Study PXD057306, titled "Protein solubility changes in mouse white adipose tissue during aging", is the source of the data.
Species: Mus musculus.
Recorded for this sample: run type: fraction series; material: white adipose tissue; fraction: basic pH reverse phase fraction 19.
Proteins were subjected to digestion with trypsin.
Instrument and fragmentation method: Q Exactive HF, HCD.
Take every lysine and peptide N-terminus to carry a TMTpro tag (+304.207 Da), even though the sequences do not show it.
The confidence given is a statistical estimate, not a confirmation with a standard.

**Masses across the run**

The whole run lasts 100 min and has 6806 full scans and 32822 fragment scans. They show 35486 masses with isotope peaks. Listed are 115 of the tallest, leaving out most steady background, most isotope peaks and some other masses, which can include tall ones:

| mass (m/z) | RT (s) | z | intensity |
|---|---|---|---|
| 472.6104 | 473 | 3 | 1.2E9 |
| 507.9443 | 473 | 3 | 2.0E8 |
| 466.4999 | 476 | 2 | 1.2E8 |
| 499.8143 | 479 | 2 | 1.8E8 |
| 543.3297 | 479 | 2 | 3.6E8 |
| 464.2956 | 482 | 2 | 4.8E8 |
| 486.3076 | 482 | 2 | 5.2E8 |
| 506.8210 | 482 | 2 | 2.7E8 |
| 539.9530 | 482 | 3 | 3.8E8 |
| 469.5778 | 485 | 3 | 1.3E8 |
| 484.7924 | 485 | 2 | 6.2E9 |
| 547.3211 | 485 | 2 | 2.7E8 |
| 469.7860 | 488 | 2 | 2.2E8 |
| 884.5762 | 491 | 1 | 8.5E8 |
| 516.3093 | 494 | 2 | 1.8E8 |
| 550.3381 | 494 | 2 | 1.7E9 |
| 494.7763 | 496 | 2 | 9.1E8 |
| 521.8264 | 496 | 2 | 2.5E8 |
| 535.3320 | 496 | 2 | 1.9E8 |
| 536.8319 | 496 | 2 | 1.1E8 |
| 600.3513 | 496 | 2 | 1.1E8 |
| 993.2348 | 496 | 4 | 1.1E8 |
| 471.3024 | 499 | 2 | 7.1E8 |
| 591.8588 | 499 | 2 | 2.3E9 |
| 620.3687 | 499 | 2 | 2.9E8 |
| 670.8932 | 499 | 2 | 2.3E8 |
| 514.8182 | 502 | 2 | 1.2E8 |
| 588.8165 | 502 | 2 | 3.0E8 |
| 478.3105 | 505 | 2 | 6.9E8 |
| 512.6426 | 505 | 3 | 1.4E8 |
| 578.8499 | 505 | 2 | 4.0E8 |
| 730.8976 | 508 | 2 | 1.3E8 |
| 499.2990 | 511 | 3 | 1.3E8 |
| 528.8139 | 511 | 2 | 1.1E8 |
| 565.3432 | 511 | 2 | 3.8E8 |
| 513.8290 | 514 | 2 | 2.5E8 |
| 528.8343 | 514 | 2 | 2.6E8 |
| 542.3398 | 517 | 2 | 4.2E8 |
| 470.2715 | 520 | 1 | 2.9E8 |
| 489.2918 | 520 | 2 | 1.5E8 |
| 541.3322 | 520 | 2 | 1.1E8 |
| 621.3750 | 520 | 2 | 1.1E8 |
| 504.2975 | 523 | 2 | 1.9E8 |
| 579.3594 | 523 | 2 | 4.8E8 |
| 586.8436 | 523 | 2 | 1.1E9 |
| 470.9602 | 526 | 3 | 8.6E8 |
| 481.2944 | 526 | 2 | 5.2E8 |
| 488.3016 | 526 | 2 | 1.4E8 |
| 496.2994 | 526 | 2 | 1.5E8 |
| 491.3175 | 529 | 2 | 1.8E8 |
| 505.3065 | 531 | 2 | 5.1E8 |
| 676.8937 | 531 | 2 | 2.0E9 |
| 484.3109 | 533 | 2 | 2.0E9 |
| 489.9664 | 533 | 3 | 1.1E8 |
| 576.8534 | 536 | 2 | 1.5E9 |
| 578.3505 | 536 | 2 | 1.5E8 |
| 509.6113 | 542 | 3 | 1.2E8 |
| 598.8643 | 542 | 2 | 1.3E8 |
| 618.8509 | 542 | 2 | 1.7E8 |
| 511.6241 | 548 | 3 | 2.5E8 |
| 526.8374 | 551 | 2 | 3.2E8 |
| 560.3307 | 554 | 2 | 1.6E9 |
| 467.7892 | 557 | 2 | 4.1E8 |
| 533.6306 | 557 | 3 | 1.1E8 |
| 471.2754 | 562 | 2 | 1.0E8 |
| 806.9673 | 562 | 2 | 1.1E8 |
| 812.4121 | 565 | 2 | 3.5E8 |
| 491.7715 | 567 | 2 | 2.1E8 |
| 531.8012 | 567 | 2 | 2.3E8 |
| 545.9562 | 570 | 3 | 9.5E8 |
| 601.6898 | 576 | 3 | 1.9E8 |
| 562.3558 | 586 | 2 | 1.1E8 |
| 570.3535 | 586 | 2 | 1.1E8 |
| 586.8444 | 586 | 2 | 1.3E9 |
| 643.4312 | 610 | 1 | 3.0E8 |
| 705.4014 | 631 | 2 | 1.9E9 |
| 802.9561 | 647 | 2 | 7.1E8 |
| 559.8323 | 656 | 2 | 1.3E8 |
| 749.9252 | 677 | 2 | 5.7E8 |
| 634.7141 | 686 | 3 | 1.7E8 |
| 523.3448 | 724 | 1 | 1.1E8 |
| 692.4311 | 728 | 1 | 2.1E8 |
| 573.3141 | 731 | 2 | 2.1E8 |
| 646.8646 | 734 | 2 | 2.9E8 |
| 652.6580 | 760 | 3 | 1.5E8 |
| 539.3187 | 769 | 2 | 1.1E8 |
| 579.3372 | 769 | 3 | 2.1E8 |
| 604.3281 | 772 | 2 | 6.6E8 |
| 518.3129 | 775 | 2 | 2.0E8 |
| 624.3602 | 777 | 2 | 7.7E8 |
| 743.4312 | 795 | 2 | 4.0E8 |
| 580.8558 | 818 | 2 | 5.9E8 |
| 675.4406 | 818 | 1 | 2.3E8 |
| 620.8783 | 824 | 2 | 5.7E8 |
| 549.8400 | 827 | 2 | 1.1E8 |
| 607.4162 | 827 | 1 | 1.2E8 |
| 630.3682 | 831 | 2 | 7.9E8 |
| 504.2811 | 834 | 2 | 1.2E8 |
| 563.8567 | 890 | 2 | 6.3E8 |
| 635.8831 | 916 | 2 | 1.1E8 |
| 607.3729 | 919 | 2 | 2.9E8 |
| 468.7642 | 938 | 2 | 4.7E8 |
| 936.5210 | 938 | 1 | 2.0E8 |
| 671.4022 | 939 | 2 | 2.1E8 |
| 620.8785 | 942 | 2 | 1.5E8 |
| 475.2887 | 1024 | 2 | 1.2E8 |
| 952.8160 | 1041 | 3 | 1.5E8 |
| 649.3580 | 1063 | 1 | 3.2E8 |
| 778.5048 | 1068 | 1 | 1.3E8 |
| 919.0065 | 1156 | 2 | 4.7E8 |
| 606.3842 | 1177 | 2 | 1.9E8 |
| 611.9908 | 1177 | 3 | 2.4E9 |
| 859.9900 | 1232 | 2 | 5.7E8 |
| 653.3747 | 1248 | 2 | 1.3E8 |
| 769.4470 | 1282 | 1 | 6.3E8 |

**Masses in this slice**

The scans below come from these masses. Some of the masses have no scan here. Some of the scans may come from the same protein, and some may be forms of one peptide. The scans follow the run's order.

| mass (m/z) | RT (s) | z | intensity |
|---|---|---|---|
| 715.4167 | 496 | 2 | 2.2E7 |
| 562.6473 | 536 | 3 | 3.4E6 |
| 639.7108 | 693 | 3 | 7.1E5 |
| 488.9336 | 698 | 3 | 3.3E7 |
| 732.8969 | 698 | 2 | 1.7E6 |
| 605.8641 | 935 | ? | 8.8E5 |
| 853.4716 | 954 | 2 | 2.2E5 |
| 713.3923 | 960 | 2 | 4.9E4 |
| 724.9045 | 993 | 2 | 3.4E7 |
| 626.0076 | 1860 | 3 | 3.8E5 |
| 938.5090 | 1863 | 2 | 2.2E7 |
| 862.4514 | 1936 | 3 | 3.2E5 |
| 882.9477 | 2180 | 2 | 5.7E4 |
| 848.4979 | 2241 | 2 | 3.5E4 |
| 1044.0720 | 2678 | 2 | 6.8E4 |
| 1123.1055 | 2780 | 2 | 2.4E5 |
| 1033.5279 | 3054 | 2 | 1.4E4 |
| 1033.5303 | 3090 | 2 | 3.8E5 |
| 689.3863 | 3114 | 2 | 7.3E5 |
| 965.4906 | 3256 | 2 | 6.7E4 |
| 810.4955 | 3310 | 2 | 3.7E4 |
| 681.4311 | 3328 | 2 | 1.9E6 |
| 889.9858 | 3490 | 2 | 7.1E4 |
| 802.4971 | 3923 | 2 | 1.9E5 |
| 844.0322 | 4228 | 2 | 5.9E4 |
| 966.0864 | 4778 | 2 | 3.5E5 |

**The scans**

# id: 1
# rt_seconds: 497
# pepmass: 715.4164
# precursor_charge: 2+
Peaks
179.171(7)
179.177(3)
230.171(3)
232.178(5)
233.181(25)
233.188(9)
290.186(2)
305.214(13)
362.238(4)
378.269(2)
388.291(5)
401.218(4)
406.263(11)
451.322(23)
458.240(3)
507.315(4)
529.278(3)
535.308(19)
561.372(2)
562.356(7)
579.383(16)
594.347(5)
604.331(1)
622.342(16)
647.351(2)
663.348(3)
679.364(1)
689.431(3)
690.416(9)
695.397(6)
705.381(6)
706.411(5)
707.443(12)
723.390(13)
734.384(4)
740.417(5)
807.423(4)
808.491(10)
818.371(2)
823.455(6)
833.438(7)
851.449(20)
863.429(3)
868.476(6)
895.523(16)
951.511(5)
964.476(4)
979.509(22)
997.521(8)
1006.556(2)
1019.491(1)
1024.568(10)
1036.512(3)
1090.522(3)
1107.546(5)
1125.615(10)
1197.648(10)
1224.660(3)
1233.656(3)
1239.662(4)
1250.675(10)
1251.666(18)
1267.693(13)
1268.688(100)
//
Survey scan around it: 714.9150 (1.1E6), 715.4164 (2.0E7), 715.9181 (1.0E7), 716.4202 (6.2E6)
Match: TESTQQK
Assignment confidence: very high
Close rivals: nothing close
Source protein: Mast cell protease 4 (Mcpt4, Q3UN88)
Peaks accounted for: 305.21 (intact tag), 378.27 (a(1)), 406.26 (b(1)), 451.32 (y(1)), 507.32 (a(2)), 535.31 (b(2)), 561.37 (y(2)-H2O), 562.36 (y(2)-NH3), 579.38 (y(2)), 594.35 (a(3)), 604.33 (b(3)-H2O), 622.34 (b(3)), 689.43 (y(3)-H2O), 690.42 (y(3)-NH3), 695.40 (a(4)), 705.38 (b(4)-H2O), 706.41 (parent-H2O^2), 707.44 (y(3)), 723.39 (b(4)), 808.49 (y(4)), 823.46 (a(5)), 833.44 (b(5)-H2O), 851.45 (b(5)), 895.52 (y(5)), 951.51 (a(6)), 979.51 (b(6)), 1006.56 (y(6)-H2O), 1024.57 (y(6))

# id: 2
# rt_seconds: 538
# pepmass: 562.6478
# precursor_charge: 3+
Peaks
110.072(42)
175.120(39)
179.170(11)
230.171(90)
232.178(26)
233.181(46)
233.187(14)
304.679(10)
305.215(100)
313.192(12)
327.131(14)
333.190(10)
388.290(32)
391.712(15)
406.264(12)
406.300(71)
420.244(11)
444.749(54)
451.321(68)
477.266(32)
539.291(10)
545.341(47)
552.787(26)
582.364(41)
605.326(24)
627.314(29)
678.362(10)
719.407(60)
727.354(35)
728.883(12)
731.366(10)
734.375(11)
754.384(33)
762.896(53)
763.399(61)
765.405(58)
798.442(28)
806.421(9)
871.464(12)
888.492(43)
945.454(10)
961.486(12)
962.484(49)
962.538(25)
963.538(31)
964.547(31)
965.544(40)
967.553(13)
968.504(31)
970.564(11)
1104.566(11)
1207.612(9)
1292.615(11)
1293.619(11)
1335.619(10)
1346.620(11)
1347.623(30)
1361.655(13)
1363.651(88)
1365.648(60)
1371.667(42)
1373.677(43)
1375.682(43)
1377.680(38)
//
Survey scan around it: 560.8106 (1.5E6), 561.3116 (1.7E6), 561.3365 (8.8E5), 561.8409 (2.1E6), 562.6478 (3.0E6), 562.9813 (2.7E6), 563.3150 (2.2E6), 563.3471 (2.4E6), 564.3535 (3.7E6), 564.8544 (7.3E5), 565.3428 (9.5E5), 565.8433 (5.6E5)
Match: TRPNDSEMK
Assignment confidence: high
Close rivals: nothing close
Source protein: Myb-binding protein 1A (Mybbp1a, Q7TPV4)
Peaks accounted for: 305.22 (intact tag), 406.26 (b(1)), 444.75 (b(5)^2), 451.32 (y(1)), 545.34 (b(2)-NH3), 552.79 (b(7)^2), 582.36 (y(2)), 798.44 (y(4)), 871.46 (b(5)-NH3), 888.49 (b(5)), 1104.57 (b(7))

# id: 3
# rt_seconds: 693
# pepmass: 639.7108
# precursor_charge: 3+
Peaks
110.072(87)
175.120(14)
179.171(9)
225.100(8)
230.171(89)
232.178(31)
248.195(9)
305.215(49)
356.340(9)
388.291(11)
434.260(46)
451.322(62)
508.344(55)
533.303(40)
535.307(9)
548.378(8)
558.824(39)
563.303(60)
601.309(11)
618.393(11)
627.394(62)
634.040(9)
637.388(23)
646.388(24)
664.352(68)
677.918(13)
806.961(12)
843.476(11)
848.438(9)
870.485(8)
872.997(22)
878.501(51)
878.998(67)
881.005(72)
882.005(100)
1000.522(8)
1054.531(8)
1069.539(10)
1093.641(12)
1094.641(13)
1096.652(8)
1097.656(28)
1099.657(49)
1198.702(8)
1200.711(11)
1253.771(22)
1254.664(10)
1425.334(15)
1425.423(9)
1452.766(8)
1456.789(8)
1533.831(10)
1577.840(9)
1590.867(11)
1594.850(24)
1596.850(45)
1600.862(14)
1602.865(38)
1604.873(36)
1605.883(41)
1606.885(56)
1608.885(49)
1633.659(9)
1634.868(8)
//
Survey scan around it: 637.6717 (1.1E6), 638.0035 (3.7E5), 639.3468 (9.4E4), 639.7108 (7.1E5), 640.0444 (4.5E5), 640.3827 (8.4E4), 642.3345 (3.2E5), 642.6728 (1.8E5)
Match: EETPSKEGK
Assignment confidence: very high
Close rivals: nothing close
Source protein: MAGUK p55 subfamily member 7 (Mpp7, G5E8S8)
Peaks accounted for: 305.22 (intact tag), 434.26 (b(1)), 451.32 (y(1)), 508.34 (y(2)), 535.31 (a(2)), 563.30 (b(2)), 618.39 (y(6)-H2O^2), 627.39 (y(6)^2), 634.04 (parent-NH3^3), 637.39 (y(3)), 664.35 (b(3)), 677.92 (y(7)^2), 848.44 (b(5)), 1253.77 (y(6))

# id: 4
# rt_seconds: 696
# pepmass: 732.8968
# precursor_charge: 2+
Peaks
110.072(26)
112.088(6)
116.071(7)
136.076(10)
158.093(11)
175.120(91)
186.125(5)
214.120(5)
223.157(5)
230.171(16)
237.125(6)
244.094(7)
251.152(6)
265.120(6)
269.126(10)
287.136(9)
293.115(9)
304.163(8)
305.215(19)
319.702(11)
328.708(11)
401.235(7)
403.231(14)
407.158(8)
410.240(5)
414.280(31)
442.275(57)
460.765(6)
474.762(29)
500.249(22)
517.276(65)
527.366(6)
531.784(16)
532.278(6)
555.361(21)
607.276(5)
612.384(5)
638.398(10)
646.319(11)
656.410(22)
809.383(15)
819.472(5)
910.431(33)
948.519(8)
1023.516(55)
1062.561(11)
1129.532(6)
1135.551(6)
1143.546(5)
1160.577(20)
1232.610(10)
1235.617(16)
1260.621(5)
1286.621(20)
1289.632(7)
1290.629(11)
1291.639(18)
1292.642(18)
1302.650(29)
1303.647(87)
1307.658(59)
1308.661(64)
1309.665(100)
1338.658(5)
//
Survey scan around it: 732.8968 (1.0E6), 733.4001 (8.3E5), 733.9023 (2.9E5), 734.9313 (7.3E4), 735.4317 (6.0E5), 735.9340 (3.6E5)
Match: HLTYENVER
Assignment confidence: very high
Close rivals: nothing close
Source protein: Ras-related protein Rab-11B (Rab11b, P46638) (or a close relative)
Peaks accounted for: 110.07 (Imm-H), 112.09 (Imm-R-NH3), 136.08 (Imm-Y), 158.09 (y(1)-NH3), 175.12 (y(1)), 186.13 (internal NV-CO), 214.12 (internal NV), 237.13 (internal TY-CO), 244.09 (internal EN), 265.12 (internal TY), 287.14 (y(2)-NH3), 293.12 (internal YE), 304.16 (y(2)), 305.22 (intact tag), 401.24 (b(4)-H2O^2), 403.23 (y(3)), 407.16 (internal YEN), 410.24 (b(4)^2), 414.28 (a(1)), 442.28 (b(1)), 474.76 (b(5)^2), 500.25 (y(4)-NH3), 517.28 (y(4)), 527.37 (a(2)), 531.78 (b(6)^2), 555.36 (b(2)), 638.40 (b(3)-H2O), 646.32 (y(5)), 656.41 (b(3)), 809.38 (y(6)), 819.47 (b(4)), 910.43 (y(7)), 948.52 (b(5)), 1023.52 (y(8)), 1062.56 (b(6))

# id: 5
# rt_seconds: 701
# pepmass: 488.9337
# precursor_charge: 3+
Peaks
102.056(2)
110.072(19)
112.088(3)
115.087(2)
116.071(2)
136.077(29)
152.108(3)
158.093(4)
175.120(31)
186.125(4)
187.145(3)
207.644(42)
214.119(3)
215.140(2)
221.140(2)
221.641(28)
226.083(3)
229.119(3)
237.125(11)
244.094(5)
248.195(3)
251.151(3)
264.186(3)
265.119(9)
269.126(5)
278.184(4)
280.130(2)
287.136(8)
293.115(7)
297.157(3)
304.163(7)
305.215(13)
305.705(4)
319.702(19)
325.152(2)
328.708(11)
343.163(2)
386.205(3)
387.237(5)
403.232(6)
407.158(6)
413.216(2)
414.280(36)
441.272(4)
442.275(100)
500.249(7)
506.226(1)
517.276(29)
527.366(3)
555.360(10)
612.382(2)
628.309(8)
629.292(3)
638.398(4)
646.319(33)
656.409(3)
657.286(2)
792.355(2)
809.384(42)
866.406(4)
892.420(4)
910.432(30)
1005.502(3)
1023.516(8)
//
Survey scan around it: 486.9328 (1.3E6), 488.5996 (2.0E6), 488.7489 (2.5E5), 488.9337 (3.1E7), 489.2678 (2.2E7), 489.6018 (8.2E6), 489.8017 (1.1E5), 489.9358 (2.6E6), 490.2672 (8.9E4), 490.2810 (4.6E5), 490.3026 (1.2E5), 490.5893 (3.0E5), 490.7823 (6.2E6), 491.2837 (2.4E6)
The same neutral mass as scan 4, in a different charge state and at about the same time. The peaks in common include that scan's y(1), y(2), y(3), y(4), y(5), y(6), y(7) and y(8).
Match: HLTYENVER
Assignment confidence: very high
Close rivals: nothing close
Source protein: Ras-related protein Rab-11B (Rab11b, P46638) (or a close relative)
Peaks accounted for: 102.06 (Imm-E), 110.07 (Imm-H), 112.09 (Imm-R-NH3), 136.08 (Imm-Y), 158.09 (y(1)-NH3), 175.12 (y(1)), 186.13 (internal NV-CO), 187.15 (internal LT-CO), 214.12 (internal NV), 215.14 (internal LT), 221.64 (b(1)^2), 226.08 (internal EN-H2O), 229.12 (internal VE), 237.13 (internal TY-CO), 244.09 (internal EN), 265.12 (internal TY), 278.18 (b(2)^2), 287.14 (y(2)-NH3), 293.12 (internal YE), 304.16 (y(2)), 305.22 (intact tag), 319.70 (b(3)-H2O^2), 325.15 (internal ENV-H2O), 328.71 (b(3)^2), 343.16 (internal ENV), 386.21 (y(3)-NH3), 403.23 (y(3)), 407.16 (internal YEN), 414.28 (a(1)), 442.28 (b(1)), 500.25 (y(4)-NH3), 506.23 (internal YENV), 517.28 (y(4)), 527.37 (a(2)), 555.36 (b(2)), 628.31 (y(5)-H2O), 629.29 (y(5)-NH3), 638.40 (b(3)-H2O), 646.32 (y(5)), 656.41 (b(3)), 792.36 (y(6)-NH3), 809.38 (y(6)), 892.42 (y(7)-H2O), 910.43 (y(7)), 1005.50 (y(8)-H2O), 1023.52 (y(8))

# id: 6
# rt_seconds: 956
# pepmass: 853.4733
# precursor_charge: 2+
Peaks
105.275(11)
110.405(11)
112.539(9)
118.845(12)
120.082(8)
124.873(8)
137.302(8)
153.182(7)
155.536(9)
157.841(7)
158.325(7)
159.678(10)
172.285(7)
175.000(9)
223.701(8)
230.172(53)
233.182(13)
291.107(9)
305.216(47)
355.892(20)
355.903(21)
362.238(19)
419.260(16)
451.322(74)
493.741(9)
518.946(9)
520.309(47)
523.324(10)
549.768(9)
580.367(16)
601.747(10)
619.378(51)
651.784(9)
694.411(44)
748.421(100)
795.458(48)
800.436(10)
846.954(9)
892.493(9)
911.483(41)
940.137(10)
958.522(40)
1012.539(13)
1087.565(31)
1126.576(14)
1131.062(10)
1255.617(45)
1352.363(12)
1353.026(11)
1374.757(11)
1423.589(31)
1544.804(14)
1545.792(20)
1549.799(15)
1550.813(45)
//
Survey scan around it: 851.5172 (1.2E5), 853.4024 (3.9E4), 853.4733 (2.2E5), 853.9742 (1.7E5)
Match: GGTVEYTNEK
Assignment confidence: very high
Close rivals: nothing close
Source protein: Piezo-type mechanosensitive ion channel component 1 (Piezo1, E2JF22)
Peaks accounted for: 305.22 (intact tag), 362.24 (b(1)), 419.26 (b(2)), 451.32 (y(1)), 520.31 (b(3)), 580.37 (y(2)), 619.38 (b(4)), 694.41 (y(3)), 748.42 (b(5)), 795.46 (y(4)), 911.48 (b(6)), 958.52 (y(5)), 1012.54 (b(7)), 1087.57 (y(6)), 1126.58 (b(8)), 1255.62 (b(9))

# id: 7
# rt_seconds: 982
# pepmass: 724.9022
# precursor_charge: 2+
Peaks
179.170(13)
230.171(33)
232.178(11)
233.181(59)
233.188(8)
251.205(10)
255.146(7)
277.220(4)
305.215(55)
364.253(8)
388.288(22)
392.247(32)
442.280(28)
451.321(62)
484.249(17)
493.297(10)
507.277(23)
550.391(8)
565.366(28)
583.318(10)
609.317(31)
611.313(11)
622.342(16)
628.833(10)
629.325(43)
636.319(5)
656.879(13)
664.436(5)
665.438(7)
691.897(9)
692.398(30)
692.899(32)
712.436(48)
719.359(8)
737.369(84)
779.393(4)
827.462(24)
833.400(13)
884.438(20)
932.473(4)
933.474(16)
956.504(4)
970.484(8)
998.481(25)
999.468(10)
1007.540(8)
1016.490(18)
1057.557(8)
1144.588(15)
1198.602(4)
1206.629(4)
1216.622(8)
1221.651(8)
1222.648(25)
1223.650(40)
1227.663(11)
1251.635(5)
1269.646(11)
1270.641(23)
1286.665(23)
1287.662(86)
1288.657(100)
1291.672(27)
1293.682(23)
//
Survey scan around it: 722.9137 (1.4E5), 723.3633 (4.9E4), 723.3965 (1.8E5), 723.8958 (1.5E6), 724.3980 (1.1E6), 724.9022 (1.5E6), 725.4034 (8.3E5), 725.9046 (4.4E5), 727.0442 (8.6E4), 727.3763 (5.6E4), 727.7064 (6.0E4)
Match: STEDFNK
Assignment confidence: very high
Close rivals: nothing close
Source protein: Fibrillin-1 (Fbn1, Q61554)
Peaks accounted for: 305.22 (intact tag), 364.25 (a(1)), 392.25 (b(1)), 451.32 (y(1)), 493.30 (b(2)), 565.37 (y(2)), 622.34 (b(3)), 712.44 (y(3)), 719.36 (b(4)-H2O), 737.37 (b(4)), 827.46 (y(4)), 884.44 (b(5)), 956.50 (y(5)), 970.48 (a(6)), 998.48 (b(6)), 1057.56 (y(6))

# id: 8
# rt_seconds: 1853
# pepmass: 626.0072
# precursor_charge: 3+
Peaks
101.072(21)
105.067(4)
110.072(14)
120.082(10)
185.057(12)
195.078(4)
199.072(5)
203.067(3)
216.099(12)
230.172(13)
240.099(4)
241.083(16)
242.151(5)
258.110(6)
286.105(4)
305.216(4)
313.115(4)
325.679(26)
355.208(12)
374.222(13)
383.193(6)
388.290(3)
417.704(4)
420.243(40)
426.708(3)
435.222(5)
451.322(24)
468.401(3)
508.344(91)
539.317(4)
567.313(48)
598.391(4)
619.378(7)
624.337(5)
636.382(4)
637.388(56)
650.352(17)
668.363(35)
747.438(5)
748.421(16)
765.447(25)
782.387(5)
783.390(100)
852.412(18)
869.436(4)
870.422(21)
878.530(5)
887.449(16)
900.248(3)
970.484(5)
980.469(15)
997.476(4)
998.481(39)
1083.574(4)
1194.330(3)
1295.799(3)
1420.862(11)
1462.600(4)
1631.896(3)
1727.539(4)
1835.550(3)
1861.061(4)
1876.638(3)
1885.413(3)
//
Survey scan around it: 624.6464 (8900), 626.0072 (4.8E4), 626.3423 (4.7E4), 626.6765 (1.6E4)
Match: DFTDSQLQEGK
Assignment confidence: very high
Close rivals: nothing close
Source protein: Transgelin (Tagln, P37804)
Peaks accounted for: 101.07 (Imm-Q), 120.08 (Imm-F), 185.06 (internal DS-H2O), 203.07 (internal DS), 216.10 (internal SQ), 240.10 (internal QE-H2O), 242.15 (internal QL), 258.11 (internal QE), 305.22 (intact tag), 374.22 (y(4)-H2O^2), 420.24 (b(1)), 451.32 (y(1)), 508.34 (y(2)), 539.32 (a(2)), 567.31 (b(2)), 619.38 (y(3)-H2O), 637.39 (y(3)), 650.35 (b(3)-H2O), 668.36 (b(3)), 747.44 (y(4)-H2O), 748.42 (y(4)-NH3), 765.45 (y(4)), 783.39 (b(4)), 852.41 (b(5)-H2O), 870.42 (b(5)), 878.53 (y(5)), 970.48 (a(6)), 980.47 (b(6)-H2O), 998.48 (b(6))

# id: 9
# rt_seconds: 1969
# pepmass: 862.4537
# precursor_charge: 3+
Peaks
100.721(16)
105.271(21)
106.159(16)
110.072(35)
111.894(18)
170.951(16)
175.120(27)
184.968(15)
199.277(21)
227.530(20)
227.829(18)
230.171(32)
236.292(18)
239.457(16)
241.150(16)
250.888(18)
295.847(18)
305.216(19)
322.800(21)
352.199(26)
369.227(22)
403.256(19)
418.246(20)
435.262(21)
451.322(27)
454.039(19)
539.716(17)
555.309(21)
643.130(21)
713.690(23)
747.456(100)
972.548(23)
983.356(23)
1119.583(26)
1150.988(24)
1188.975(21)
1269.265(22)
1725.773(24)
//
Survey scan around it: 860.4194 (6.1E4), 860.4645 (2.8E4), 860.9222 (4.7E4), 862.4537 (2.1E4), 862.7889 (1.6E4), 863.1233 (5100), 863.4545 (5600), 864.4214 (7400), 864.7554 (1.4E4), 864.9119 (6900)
Match: QSPLQNHLEDNEEPPALPPR
Assignment confidence: high
Close rivals: nothing close
Source protein: Hematopoietic lineage cell-specific protein (Hcls1, P49710)
Peaks accounted for: 110.07 (Imm-H), 175.12 (y(1)), 305.22 (intact tag), 352.20 (y(3)-NH3), 369.23 (y(3)), 555.31 (b(7)^2), 747.46 (y(7)), 972.55 (b(6)), 1119.58 (y(10))

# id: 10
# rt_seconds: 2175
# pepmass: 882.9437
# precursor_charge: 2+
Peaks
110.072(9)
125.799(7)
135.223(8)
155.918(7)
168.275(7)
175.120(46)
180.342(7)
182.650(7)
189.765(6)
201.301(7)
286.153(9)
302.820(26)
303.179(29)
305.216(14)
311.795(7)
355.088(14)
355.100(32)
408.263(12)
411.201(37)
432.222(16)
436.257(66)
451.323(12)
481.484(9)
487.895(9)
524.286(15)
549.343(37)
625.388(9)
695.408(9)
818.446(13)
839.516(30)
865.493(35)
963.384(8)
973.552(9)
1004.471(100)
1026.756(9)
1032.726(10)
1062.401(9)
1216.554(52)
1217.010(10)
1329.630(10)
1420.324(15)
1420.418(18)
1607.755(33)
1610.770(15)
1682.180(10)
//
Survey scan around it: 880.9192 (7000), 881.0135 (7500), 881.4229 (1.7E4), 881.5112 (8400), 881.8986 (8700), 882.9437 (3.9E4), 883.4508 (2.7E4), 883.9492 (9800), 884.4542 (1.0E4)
Match: MLPDGLSAEDEQR
Assignment confidence: high
Close rivals: nothing close
Source protein: Mitochondrial coenzyme A diphosphatase NUDT8 (Nudt8, Q9CR24)
Peaks accounted for: 175.12 (y(1)), 286.15 (y(2)-NH3), 303.18 (y(2)), 305.22 (intact tag), 408.26 (a(1)), 432.22 (y(3)), 436.26 (b(1)), 549.34 (b(2)), 818.45 (b(5)), 1004.47 (y(9)), 1216.55 (y(11)), 1329.63 (y(12))

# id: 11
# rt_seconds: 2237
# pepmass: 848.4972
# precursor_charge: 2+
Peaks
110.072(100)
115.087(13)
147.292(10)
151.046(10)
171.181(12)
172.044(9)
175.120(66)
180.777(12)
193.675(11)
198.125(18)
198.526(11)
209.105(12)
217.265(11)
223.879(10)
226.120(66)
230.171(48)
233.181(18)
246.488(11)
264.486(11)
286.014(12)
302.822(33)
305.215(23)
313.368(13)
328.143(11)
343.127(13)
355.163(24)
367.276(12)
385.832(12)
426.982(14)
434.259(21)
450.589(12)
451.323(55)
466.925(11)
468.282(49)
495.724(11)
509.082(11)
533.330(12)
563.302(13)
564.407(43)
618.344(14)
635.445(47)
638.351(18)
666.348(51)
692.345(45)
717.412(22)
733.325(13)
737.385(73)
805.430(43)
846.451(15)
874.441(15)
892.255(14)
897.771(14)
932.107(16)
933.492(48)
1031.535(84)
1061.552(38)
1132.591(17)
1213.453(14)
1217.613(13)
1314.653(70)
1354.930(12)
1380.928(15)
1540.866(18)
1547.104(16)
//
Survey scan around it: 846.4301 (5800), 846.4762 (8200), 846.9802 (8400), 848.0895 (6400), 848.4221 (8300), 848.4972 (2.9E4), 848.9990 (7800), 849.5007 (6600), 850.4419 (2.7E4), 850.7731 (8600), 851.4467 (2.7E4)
Match: EEELQQALK
Assignment confidence: very high
Close rivals: nothing close
Source protein: CDK-activating kinase assembly factor MAT1 (Mnat1, P51949)
Peaks accounted for: 305.22 (intact tag), 434.26 (b(1)), 451.32 (y(1)), 563.30 (b(2)), 564.41 (y(2)), 635.45 (y(3)), 692.35 (b(3)), 805.43 (b(4)), 933.49 (b(5)), 1061.55 (b(6)), 1132.59 (b(7))

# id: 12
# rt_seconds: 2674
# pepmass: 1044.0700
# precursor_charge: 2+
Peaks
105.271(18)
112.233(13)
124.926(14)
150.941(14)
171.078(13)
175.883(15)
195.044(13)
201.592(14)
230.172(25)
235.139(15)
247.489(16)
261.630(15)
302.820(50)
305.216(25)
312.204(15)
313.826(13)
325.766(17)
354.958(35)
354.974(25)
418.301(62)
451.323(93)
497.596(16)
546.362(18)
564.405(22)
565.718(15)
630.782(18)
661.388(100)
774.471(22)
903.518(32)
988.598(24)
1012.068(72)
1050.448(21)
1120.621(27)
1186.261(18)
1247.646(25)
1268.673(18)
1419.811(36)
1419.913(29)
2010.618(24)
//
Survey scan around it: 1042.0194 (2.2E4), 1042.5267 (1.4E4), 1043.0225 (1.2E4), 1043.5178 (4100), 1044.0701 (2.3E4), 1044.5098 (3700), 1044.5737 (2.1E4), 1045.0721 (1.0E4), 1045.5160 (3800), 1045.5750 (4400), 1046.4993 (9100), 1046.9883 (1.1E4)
Match: IQDLETENM[Oxidation]ELK
Assignment confidence: very high
Close rivals: nothing close
Source protein: PTB domain-containing engulfment adapter protein 1 (Gulp1, Q8K2A1)
Peaks accounted for: 305.22 (intact tag), 418.30 (b(1)), 451.32 (y(1)), 546.36 (b(2)), 564.41 (y(2)), 661.39 (b(3)), 774.47 (b(4)), 903.52 (b(5)), 1012.07 (parent-CH4SO^2), 1120.62 (y(7)-CH4SO), 1247.65 (b(8))

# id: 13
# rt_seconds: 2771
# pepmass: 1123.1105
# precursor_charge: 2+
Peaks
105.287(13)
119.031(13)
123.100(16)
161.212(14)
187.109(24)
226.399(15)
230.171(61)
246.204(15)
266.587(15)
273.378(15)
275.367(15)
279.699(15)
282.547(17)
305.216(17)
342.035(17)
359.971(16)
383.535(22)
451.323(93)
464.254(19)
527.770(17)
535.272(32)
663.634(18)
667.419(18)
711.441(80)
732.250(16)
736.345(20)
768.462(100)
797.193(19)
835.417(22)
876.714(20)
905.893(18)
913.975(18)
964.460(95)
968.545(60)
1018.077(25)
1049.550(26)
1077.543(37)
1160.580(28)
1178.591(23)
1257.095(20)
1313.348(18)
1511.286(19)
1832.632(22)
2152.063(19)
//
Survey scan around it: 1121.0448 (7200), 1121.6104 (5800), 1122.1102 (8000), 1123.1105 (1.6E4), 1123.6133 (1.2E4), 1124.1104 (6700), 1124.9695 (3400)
Match: DDNSVELTVAEGPYK
Assignment confidence: high
Close rivals: nothing close
Source protein: Neutral alpha-glucosidase AB (Ganab, Q8BHN3)
Peaks accounted for: 187.11 (internal SV), 305.22 (intact tag), 451.32 (y(1)), 535.27 (b(2)), 711.44 (y(3)), 736.35 (b(4)), 768.46 (y(4)), 835.42 (b(5)), 964.46 (b(6)), 968.55 (y(6)), 1049.55 (a(7)), 1077.54 (b(7)), 1160.58 (b(8)-H2O), 1178.59 (b(8))

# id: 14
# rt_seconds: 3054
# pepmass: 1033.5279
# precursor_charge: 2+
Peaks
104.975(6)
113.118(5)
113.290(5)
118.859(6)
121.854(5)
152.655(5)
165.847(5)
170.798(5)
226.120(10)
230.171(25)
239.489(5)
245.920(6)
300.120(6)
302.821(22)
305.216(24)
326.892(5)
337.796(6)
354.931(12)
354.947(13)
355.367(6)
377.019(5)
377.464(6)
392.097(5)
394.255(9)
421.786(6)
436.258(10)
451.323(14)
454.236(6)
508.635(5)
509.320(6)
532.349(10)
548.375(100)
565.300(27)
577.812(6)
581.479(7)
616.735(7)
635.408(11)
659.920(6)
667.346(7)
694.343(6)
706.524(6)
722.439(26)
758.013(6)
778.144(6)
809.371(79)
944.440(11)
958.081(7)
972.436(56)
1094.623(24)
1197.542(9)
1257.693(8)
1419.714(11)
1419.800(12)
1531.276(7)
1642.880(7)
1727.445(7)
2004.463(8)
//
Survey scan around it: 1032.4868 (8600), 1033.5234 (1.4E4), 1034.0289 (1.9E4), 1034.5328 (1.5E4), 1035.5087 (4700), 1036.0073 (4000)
Match: MEEDYPQFSSPK
Assignment confidence: very high
Close rivals: nothing close
Source protein: Alpha-2-antiplasmin (Serpinf2, Q61247)
Peaks accounted for: 226.12 (internal PQ), 305.22 (intact tag), 436.26 (b(1)), 451.32 (y(1)), 548.38 (y(2)), 565.30 (b(2)), 635.41 (y(3)), 694.34 (b(3)), 722.44 (y(4)), 809.37 (b(4)), 944.44 (a(5)), 972.44 (b(5)), 1094.62 (y(7)), 1197.54 (b(7)), 1257.69 (y(8))

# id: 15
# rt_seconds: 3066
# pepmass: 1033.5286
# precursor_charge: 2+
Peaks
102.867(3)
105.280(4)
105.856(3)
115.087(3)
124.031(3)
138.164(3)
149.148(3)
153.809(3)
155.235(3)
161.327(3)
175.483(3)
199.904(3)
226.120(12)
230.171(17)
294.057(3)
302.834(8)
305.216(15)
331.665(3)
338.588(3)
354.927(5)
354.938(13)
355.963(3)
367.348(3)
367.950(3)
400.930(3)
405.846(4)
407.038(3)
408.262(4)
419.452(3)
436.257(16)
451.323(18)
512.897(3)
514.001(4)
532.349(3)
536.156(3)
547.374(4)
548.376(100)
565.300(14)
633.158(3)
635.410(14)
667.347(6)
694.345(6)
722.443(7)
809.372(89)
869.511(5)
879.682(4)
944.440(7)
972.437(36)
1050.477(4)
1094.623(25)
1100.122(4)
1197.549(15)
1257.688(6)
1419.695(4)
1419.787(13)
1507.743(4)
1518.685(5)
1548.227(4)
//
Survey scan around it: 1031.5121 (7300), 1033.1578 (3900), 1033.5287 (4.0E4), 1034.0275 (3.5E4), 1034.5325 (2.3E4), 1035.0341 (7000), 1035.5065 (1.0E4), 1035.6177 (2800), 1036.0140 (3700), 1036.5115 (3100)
The same precursor as scan 14 and at about the same time. Shared peaks include that scan's b(5), b(7), y(1), y(2), y(3), y(4), y(7) and y(8).
Match: MEEDYPQFSSPK
Assignment confidence: very high
Close rivals: nothing close
Source protein: Alpha-2-antiplasmin (Serpinf2, Q61247)
Peaks accounted for: 226.12 (internal PQ), 305.22 (intact tag), 408.26 (a(1)), 436.26 (b(1)), 451.32 (y(1)), 548.38 (y(2)), 565.30 (b(2)), 635.41 (y(3)), 694.35 (b(3)), 722.44 (y(4)), 809.37 (b(4)), 869.51 (y(5)), 944.44 (a(5)), 972.44 (b(5)), 1094.62 (y(7)), 1197.55 (b(7)), 1257.69 (y(8)), 1518.69 (b(10))

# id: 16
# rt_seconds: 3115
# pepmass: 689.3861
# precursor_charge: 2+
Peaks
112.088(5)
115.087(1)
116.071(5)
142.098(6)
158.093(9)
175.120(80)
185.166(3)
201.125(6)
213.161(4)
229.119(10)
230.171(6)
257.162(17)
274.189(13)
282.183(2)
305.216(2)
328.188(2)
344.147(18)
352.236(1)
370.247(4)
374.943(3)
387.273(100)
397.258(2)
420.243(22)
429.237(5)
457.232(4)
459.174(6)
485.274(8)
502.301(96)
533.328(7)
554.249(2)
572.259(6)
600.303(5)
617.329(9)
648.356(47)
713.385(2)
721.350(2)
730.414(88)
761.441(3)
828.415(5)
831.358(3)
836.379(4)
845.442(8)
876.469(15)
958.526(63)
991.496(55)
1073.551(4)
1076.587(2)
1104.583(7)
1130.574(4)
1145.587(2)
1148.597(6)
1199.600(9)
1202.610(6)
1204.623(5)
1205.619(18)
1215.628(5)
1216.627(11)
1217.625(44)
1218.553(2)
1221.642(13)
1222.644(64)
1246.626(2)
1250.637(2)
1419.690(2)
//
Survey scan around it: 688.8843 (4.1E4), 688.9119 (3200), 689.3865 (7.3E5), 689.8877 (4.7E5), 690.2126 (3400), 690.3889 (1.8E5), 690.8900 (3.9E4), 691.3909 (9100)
Match: DLDLDDIVR
Assignment confidence: very high
Close rivals: nothing close
Source protein: Atrial natriuretic peptide receptor 3 (Npr3, P70180)
Peaks accounted for: 112.09 (Imm-R-NH3), 158.09 (y(1)-NH3), 175.12 (y(1)), 185.17 (internal IV-CO), 201.13 (internal LD-CO), 213.16 (internal IV), 229.12 (internal LD), 257.16 (y(2)-NH3), 274.19 (y(2)), 305.22 (intact tag), 328.19 (internal DIV), 344.15 (internal DLD), 370.25 (y(3)-NH3), 387.27 (y(3)), 420.24 (b(1)), 457.23 (internal LDLD), 459.17 (internal DLDD), 485.27 (y(4)-NH3), 502.30 (y(4)), 533.33 (b(2)), 600.30 (y(5)-NH3), 617.33 (y(5)), 648.36 (b(3)), 713.39 (y(6)-NH3), 730.41 (y(6)), 761.44 (b(4)), 828.42 (y(7)-NH3), 845.44 (y(7)), 876.47 (b(5)), 958.53 (y(8)), 991.50 (b(6)), 1076.59 (a(7)), 1104.58 (b(7))

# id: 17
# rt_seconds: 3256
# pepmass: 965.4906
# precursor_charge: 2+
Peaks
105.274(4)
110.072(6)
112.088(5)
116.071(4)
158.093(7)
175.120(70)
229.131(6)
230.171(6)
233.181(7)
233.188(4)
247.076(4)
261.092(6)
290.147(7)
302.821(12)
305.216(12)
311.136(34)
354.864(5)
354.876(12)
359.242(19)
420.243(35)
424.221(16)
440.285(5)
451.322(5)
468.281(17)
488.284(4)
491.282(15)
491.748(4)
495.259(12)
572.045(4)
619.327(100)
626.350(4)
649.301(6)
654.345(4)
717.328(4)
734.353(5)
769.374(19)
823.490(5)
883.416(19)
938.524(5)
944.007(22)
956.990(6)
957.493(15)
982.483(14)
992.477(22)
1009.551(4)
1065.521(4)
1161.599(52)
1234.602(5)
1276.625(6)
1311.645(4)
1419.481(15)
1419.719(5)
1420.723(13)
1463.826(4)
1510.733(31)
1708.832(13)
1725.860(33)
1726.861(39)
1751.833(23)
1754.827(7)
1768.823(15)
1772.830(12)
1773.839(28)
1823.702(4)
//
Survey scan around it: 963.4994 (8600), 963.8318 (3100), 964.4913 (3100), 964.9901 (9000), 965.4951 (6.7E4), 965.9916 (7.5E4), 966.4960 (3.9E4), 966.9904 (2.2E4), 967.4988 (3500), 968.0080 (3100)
Match: DAYDNVTLDMELAR
Assignment confidence: very high
Close rivals: nothing close
Source protein: Proline dehydrogenase 1, mitochondrial (Prodh, Q9WU79)
Peaks accounted for: 112.09 (Imm-R-NH3), 158.09 (y(1)-NH3), 175.12 (y(1)), 229.13 (y(2)-NH3), 247.08 (internal DM), 261.09 (internal ME), 305.22 (intact tag), 359.24 (y(3)), 420.24 (b(1)), 424.22 (y(7)^2), 488.28 (y(4)), 491.28 (b(2)), 619.33 (y(5)), 626.35 (a(3)), 654.35 (b(3)), 717.33 (y(6)-NH3), 734.35 (y(6)), 769.37 (b(4)), 883.42 (b(5)), 982.48 (b(6)), 1065.52 (b(7)-H2O), 1161.60 (y(10)), 1276.63 (y(11)), 1311.65 (b(9)), 1510.73 (y(13))

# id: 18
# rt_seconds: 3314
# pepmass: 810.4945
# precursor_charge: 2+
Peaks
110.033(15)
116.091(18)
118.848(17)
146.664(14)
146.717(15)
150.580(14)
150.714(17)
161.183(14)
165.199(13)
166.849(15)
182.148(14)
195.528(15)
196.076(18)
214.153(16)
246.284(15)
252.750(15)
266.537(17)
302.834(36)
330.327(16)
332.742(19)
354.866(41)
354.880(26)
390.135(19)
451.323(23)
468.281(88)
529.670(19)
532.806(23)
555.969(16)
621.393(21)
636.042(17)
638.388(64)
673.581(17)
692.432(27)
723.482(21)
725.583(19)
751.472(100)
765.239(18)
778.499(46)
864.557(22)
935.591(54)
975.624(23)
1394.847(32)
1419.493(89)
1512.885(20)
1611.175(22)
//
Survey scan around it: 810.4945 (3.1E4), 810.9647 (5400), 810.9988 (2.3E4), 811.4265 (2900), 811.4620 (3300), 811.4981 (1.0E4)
Match: YLGLLAM[Oxidation]SK
Assignment confidence: very high
Close rivals: nothing close
Source protein: AP-3 complex subunit delta-1 (Ap3d1, O54774)
Peaks accounted for: 451.32 (y(1)), 468.28 (b(1)), 621.39 (y(3)-CH4SO), 638.39 (b(3)), 692.43 (y(4)-CH4SO), 723.48 (a(4)), 751.47 (b(4)), 778.50 (parent-CH4SO^2), 864.56 (b(5)), 935.59 (b(6)), 975.62 (y(7)-CH4SO)

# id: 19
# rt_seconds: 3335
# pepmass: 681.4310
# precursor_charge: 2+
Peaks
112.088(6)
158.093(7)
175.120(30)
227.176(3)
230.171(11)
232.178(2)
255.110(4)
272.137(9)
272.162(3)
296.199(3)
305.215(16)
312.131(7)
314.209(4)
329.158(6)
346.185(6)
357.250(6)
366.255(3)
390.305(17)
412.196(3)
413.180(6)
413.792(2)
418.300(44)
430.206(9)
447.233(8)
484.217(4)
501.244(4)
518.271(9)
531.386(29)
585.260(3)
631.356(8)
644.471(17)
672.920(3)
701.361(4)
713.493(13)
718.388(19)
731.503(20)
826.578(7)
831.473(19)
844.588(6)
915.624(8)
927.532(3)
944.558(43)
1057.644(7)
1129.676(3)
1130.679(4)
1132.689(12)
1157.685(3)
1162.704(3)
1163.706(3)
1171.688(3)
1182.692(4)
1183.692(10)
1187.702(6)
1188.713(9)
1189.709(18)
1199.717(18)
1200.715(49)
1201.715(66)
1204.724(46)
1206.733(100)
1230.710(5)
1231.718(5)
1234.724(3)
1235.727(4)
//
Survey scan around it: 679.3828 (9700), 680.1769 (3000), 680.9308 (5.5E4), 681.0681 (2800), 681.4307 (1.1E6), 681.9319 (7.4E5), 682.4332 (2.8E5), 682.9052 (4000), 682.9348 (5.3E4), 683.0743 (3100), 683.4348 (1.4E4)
Match: ILISLATGNR
Assignment confidence: very high
Close rivals: nothing close
Source protein: Annexin A6 (Anxa6, P14824)
Peaks accounted for: 112.09 (Imm-R-NH3), 158.09 (y(1)-NH3), 175.12 (y(1)), 227.18 (internal LI), 272.14 (y(2)-NH3), 272.16 (internal SLA), 296.20 (internal LIS-H2O), 305.22 (intact tag), 314.21 (internal LIS), 329.16 (y(3)-NH3), 346.19 (y(3)), 390.31 (a(1)), 418.30 (b(1)), 430.21 (y(4)-NH3), 447.23 (y(4)), 501.24 (y(5)-NH3), 518.27 (y(5)), 531.39 (b(2)), 631.36 (y(6)), 644.47 (b(3)), 672.92 (parent-NH3^2), 701.36 (y(7)-NH3), 713.49 (b(4)-H2O), 718.39 (y(7)), 731.50 (b(4)), 826.58 (b(5)-H2O), 831.47 (y(8)), 844.59 (b(5)), 915.62 (b(6)), 927.53 (y(9)-NH3), 944.56 (y(9))

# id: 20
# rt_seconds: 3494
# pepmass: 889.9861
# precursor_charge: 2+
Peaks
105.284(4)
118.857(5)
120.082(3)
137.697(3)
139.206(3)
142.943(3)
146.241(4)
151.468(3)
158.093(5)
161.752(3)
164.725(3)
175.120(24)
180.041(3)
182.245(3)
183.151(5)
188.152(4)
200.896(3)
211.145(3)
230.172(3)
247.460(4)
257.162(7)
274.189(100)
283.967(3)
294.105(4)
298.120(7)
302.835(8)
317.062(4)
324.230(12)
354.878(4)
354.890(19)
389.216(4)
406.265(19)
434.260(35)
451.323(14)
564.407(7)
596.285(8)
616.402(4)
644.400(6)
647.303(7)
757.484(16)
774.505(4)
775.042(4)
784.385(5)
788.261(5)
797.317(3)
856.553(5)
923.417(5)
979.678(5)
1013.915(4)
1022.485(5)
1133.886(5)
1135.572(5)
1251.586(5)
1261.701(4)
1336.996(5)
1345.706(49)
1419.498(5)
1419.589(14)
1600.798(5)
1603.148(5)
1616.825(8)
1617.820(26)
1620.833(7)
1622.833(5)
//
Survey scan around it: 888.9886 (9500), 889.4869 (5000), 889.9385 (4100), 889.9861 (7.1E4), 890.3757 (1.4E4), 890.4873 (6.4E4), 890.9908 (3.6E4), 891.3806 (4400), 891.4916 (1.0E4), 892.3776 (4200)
Match: EPLIVFEEEDVR
Assignment confidence: very high
Close rivals: nothing close
Source protein: Cadherin-11 (Cdh11, P55288)
Peaks accounted for: 120.08 (Imm-F), 158.09 (y(1)-NH3), 175.12 (y(1)), 183.15 (internal PL-CO), 211.15 (internal PL), 257.16 (y(2)-NH3), 274.19 (y(2)), 324.23 (internal PLI), 389.22 (y(3)), 406.27 (a(1)), 434.26 (b(1)), 616.40 (a(3)), 644.40 (b(3)), 647.30 (y(5)), 757.48 (b(4)), 856.55 (b(5)), 923.42 (y(7)), 1022.49 (y(8)), 1135.57 (y(9)), 1261.70 (b(8)), 1345.71 (y(11))

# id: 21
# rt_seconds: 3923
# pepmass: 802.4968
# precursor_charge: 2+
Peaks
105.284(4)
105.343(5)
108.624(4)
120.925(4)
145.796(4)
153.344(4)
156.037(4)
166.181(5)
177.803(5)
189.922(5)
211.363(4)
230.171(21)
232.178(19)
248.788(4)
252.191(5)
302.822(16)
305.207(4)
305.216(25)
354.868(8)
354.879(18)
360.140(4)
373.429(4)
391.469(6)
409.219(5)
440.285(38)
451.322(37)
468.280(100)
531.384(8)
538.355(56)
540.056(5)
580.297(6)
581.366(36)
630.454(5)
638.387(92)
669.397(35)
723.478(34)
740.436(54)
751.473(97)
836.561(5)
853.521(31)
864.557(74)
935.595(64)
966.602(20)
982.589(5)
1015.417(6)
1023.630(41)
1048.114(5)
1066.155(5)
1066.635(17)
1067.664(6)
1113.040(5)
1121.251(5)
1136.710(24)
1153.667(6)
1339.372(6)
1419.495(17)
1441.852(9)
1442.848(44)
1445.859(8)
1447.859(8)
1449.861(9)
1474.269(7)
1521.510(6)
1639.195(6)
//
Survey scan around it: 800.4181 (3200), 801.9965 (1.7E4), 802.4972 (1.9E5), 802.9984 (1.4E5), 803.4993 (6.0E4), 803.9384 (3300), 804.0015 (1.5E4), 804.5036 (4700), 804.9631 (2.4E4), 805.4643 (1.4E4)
Compared with scan 18, the neutral mass is about 16.00 Da lighter. Shared peaks include scan 18's b(1), b(3), b(4), b(5), b(6) and y(1).
Match: YLGLLAMSK
Assignment confidence: very high
Close rivals: nothing close
Source protein: AP-3 complex subunit delta-1 (Ap3d1, O54774)
Peaks accounted for: 305.22 (intact tag), 440.29 (a(1)), 451.32 (y(1)), 468.28 (b(1)), 538.36 (y(2)), 581.37 (b(2)), 638.39 (b(3)), 669.40 (y(3)), 723.48 (a(4)), 740.44 (y(4)), 751.47 (b(4)), 836.56 (a(5)), 853.52 (y(5)), 864.56 (b(5)), 935.60 (b(6)), 966.60 (y(6)), 1023.63 (y(7)), 1066.64 (b(7)), 1136.71 (y(8)), 1153.67 (b(8))

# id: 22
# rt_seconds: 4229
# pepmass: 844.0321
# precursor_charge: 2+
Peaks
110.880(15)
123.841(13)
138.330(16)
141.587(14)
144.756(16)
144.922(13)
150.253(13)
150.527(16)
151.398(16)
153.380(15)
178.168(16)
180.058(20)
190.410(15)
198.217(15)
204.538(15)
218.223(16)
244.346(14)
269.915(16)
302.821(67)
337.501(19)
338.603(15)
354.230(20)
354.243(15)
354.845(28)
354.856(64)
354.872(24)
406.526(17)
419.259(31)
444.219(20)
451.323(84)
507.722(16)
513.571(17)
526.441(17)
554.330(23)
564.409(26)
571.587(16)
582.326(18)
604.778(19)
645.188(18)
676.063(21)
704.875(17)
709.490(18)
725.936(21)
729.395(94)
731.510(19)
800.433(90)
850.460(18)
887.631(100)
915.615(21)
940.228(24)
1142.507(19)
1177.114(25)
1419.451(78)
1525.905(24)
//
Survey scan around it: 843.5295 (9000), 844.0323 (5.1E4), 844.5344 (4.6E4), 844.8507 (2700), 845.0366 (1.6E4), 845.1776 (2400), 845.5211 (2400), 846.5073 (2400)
Match: NYFAPLLLK
Assignment confidence: very high
Close rivals: nothing close
Source protein: NPC intracellular cholesterol transporter 1 (Npc1, O35604)
Peaks accounted for: 419.26 (b(1)), 451.32 (y(1)), 554.33 (a(2)), 564.41 (y(2)), 582.33 (b(2)), 729.40 (b(3)), 800.43 (b(4)), 887.63 (y(5))

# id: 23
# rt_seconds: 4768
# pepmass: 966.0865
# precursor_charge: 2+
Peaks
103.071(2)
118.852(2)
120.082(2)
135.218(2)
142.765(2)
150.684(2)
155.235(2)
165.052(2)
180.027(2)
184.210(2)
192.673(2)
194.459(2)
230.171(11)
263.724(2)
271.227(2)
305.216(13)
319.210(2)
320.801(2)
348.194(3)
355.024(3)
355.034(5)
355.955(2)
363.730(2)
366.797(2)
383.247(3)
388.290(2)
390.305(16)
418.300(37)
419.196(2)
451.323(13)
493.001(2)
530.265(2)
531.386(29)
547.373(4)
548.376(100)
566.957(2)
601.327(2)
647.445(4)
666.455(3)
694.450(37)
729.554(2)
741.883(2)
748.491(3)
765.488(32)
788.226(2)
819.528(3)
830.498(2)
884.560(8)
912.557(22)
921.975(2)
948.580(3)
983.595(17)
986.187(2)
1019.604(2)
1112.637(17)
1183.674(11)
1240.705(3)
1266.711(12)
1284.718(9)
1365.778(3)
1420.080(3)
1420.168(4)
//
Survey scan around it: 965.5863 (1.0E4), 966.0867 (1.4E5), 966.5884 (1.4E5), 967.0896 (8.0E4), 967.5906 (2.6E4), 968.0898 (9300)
Match: LLYAFAEATVPK
Assignment confidence: very high
Close rivals: nothing close
Source protein: Propionyl-CoA carboxylase beta chain, mitochondrial (Pccb, Q99MN9)
Peaks accounted for: 120.08 (Imm-F), 305.22 (intact tag), 348.19 (internal LYA), 390.31 (a(1)), 418.30 (b(1)), 419.20 (internal AFAE), 451.32 (y(1)), 531.39 (b(2)), 548.38 (y(2)), 647.45 (y(3)), 666.46 (a(3)), 694.45 (b(3)), 748.49 (y(4)), 765.49 (b(4)), 819.53 (y(5)), 884.56 (a(5)), 912.56 (b(5)), 948.58 (y(6)), 983.60 (b(6)), 1019.60 (y(7)), 1112.64 (b(7)), 1183.67 (b(8)), 1266.71 (b(9)-H2O), 1284.72 (b(9)), 1365.78 (b(10)-H2O)

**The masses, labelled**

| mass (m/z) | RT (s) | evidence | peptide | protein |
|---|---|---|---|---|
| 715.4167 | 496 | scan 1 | TESTQQK | Mcpt4 |
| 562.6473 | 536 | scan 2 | TRPNDSEMK | Mybbp1a |
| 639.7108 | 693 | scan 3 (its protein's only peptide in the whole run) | EETPSKEGK | Mpp7 (rests on one peptide) |
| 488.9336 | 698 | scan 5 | HLTYENVER | Rab11b (or a close relative) |
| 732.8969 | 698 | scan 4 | HLTYENVER | Rab11b (or a close relative) |
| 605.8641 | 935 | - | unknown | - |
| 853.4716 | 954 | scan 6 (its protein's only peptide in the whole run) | GGTVEYTNEK | Piezo1 (rests on one peptide) |
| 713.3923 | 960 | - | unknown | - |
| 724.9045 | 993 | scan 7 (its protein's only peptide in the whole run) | STEDFNK | Fbn1 (rests on one peptide) |
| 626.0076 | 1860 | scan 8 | DFTDSQLQEGK | Tagln |
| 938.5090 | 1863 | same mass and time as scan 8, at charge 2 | DFTDSQLQEGK | Tagln |
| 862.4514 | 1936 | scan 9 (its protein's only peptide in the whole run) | QSPLQNHLEDNEEPPALPPR | Hcls1 (rests on one peptide) |
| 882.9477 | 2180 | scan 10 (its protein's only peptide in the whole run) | MLPDGLSAEDEQR | Nudt8 (rests on one peptide) |
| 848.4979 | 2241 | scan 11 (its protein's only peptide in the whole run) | EEELQQALK | Mnat1 (rests on one peptide) |
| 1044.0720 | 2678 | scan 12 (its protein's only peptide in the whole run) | IQDLETENM[Oxidation]ELK | Gulp1 (rests on one peptide) |
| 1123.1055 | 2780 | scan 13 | DDNSVELTVAEGPYK | Ganab |
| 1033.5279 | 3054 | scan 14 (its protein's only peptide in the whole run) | MEEDYPQFSSPK | Serpinf2 (rests on one peptide) |
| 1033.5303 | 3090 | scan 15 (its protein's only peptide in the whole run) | MEEDYPQFSSPK | Serpinf2 (rests on one peptide) |
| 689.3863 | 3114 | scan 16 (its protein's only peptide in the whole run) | DLDLDDIVR | Npr3 (rests on one peptide) |
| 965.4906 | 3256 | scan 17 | DAYDNVTLDMELAR | Prodh |
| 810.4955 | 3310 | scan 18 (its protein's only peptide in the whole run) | YLGLLAM[Oxidation]SK | Ap3d1 (rests on one peptide) |
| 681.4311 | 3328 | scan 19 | ILISLATGNR | Anxa6 |
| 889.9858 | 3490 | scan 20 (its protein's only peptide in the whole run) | EPLIVFEEEDVR | Cdh11 (rests on one peptide) |
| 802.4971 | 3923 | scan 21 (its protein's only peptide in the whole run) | YLGLLAMSK | Ap3d1 (rests on one peptide) |
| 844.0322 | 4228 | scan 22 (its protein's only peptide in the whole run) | NYFAPLLLK | Npc1 (rests on one peptide) |
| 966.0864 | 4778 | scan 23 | LLYAFAEATVPK | Pccb |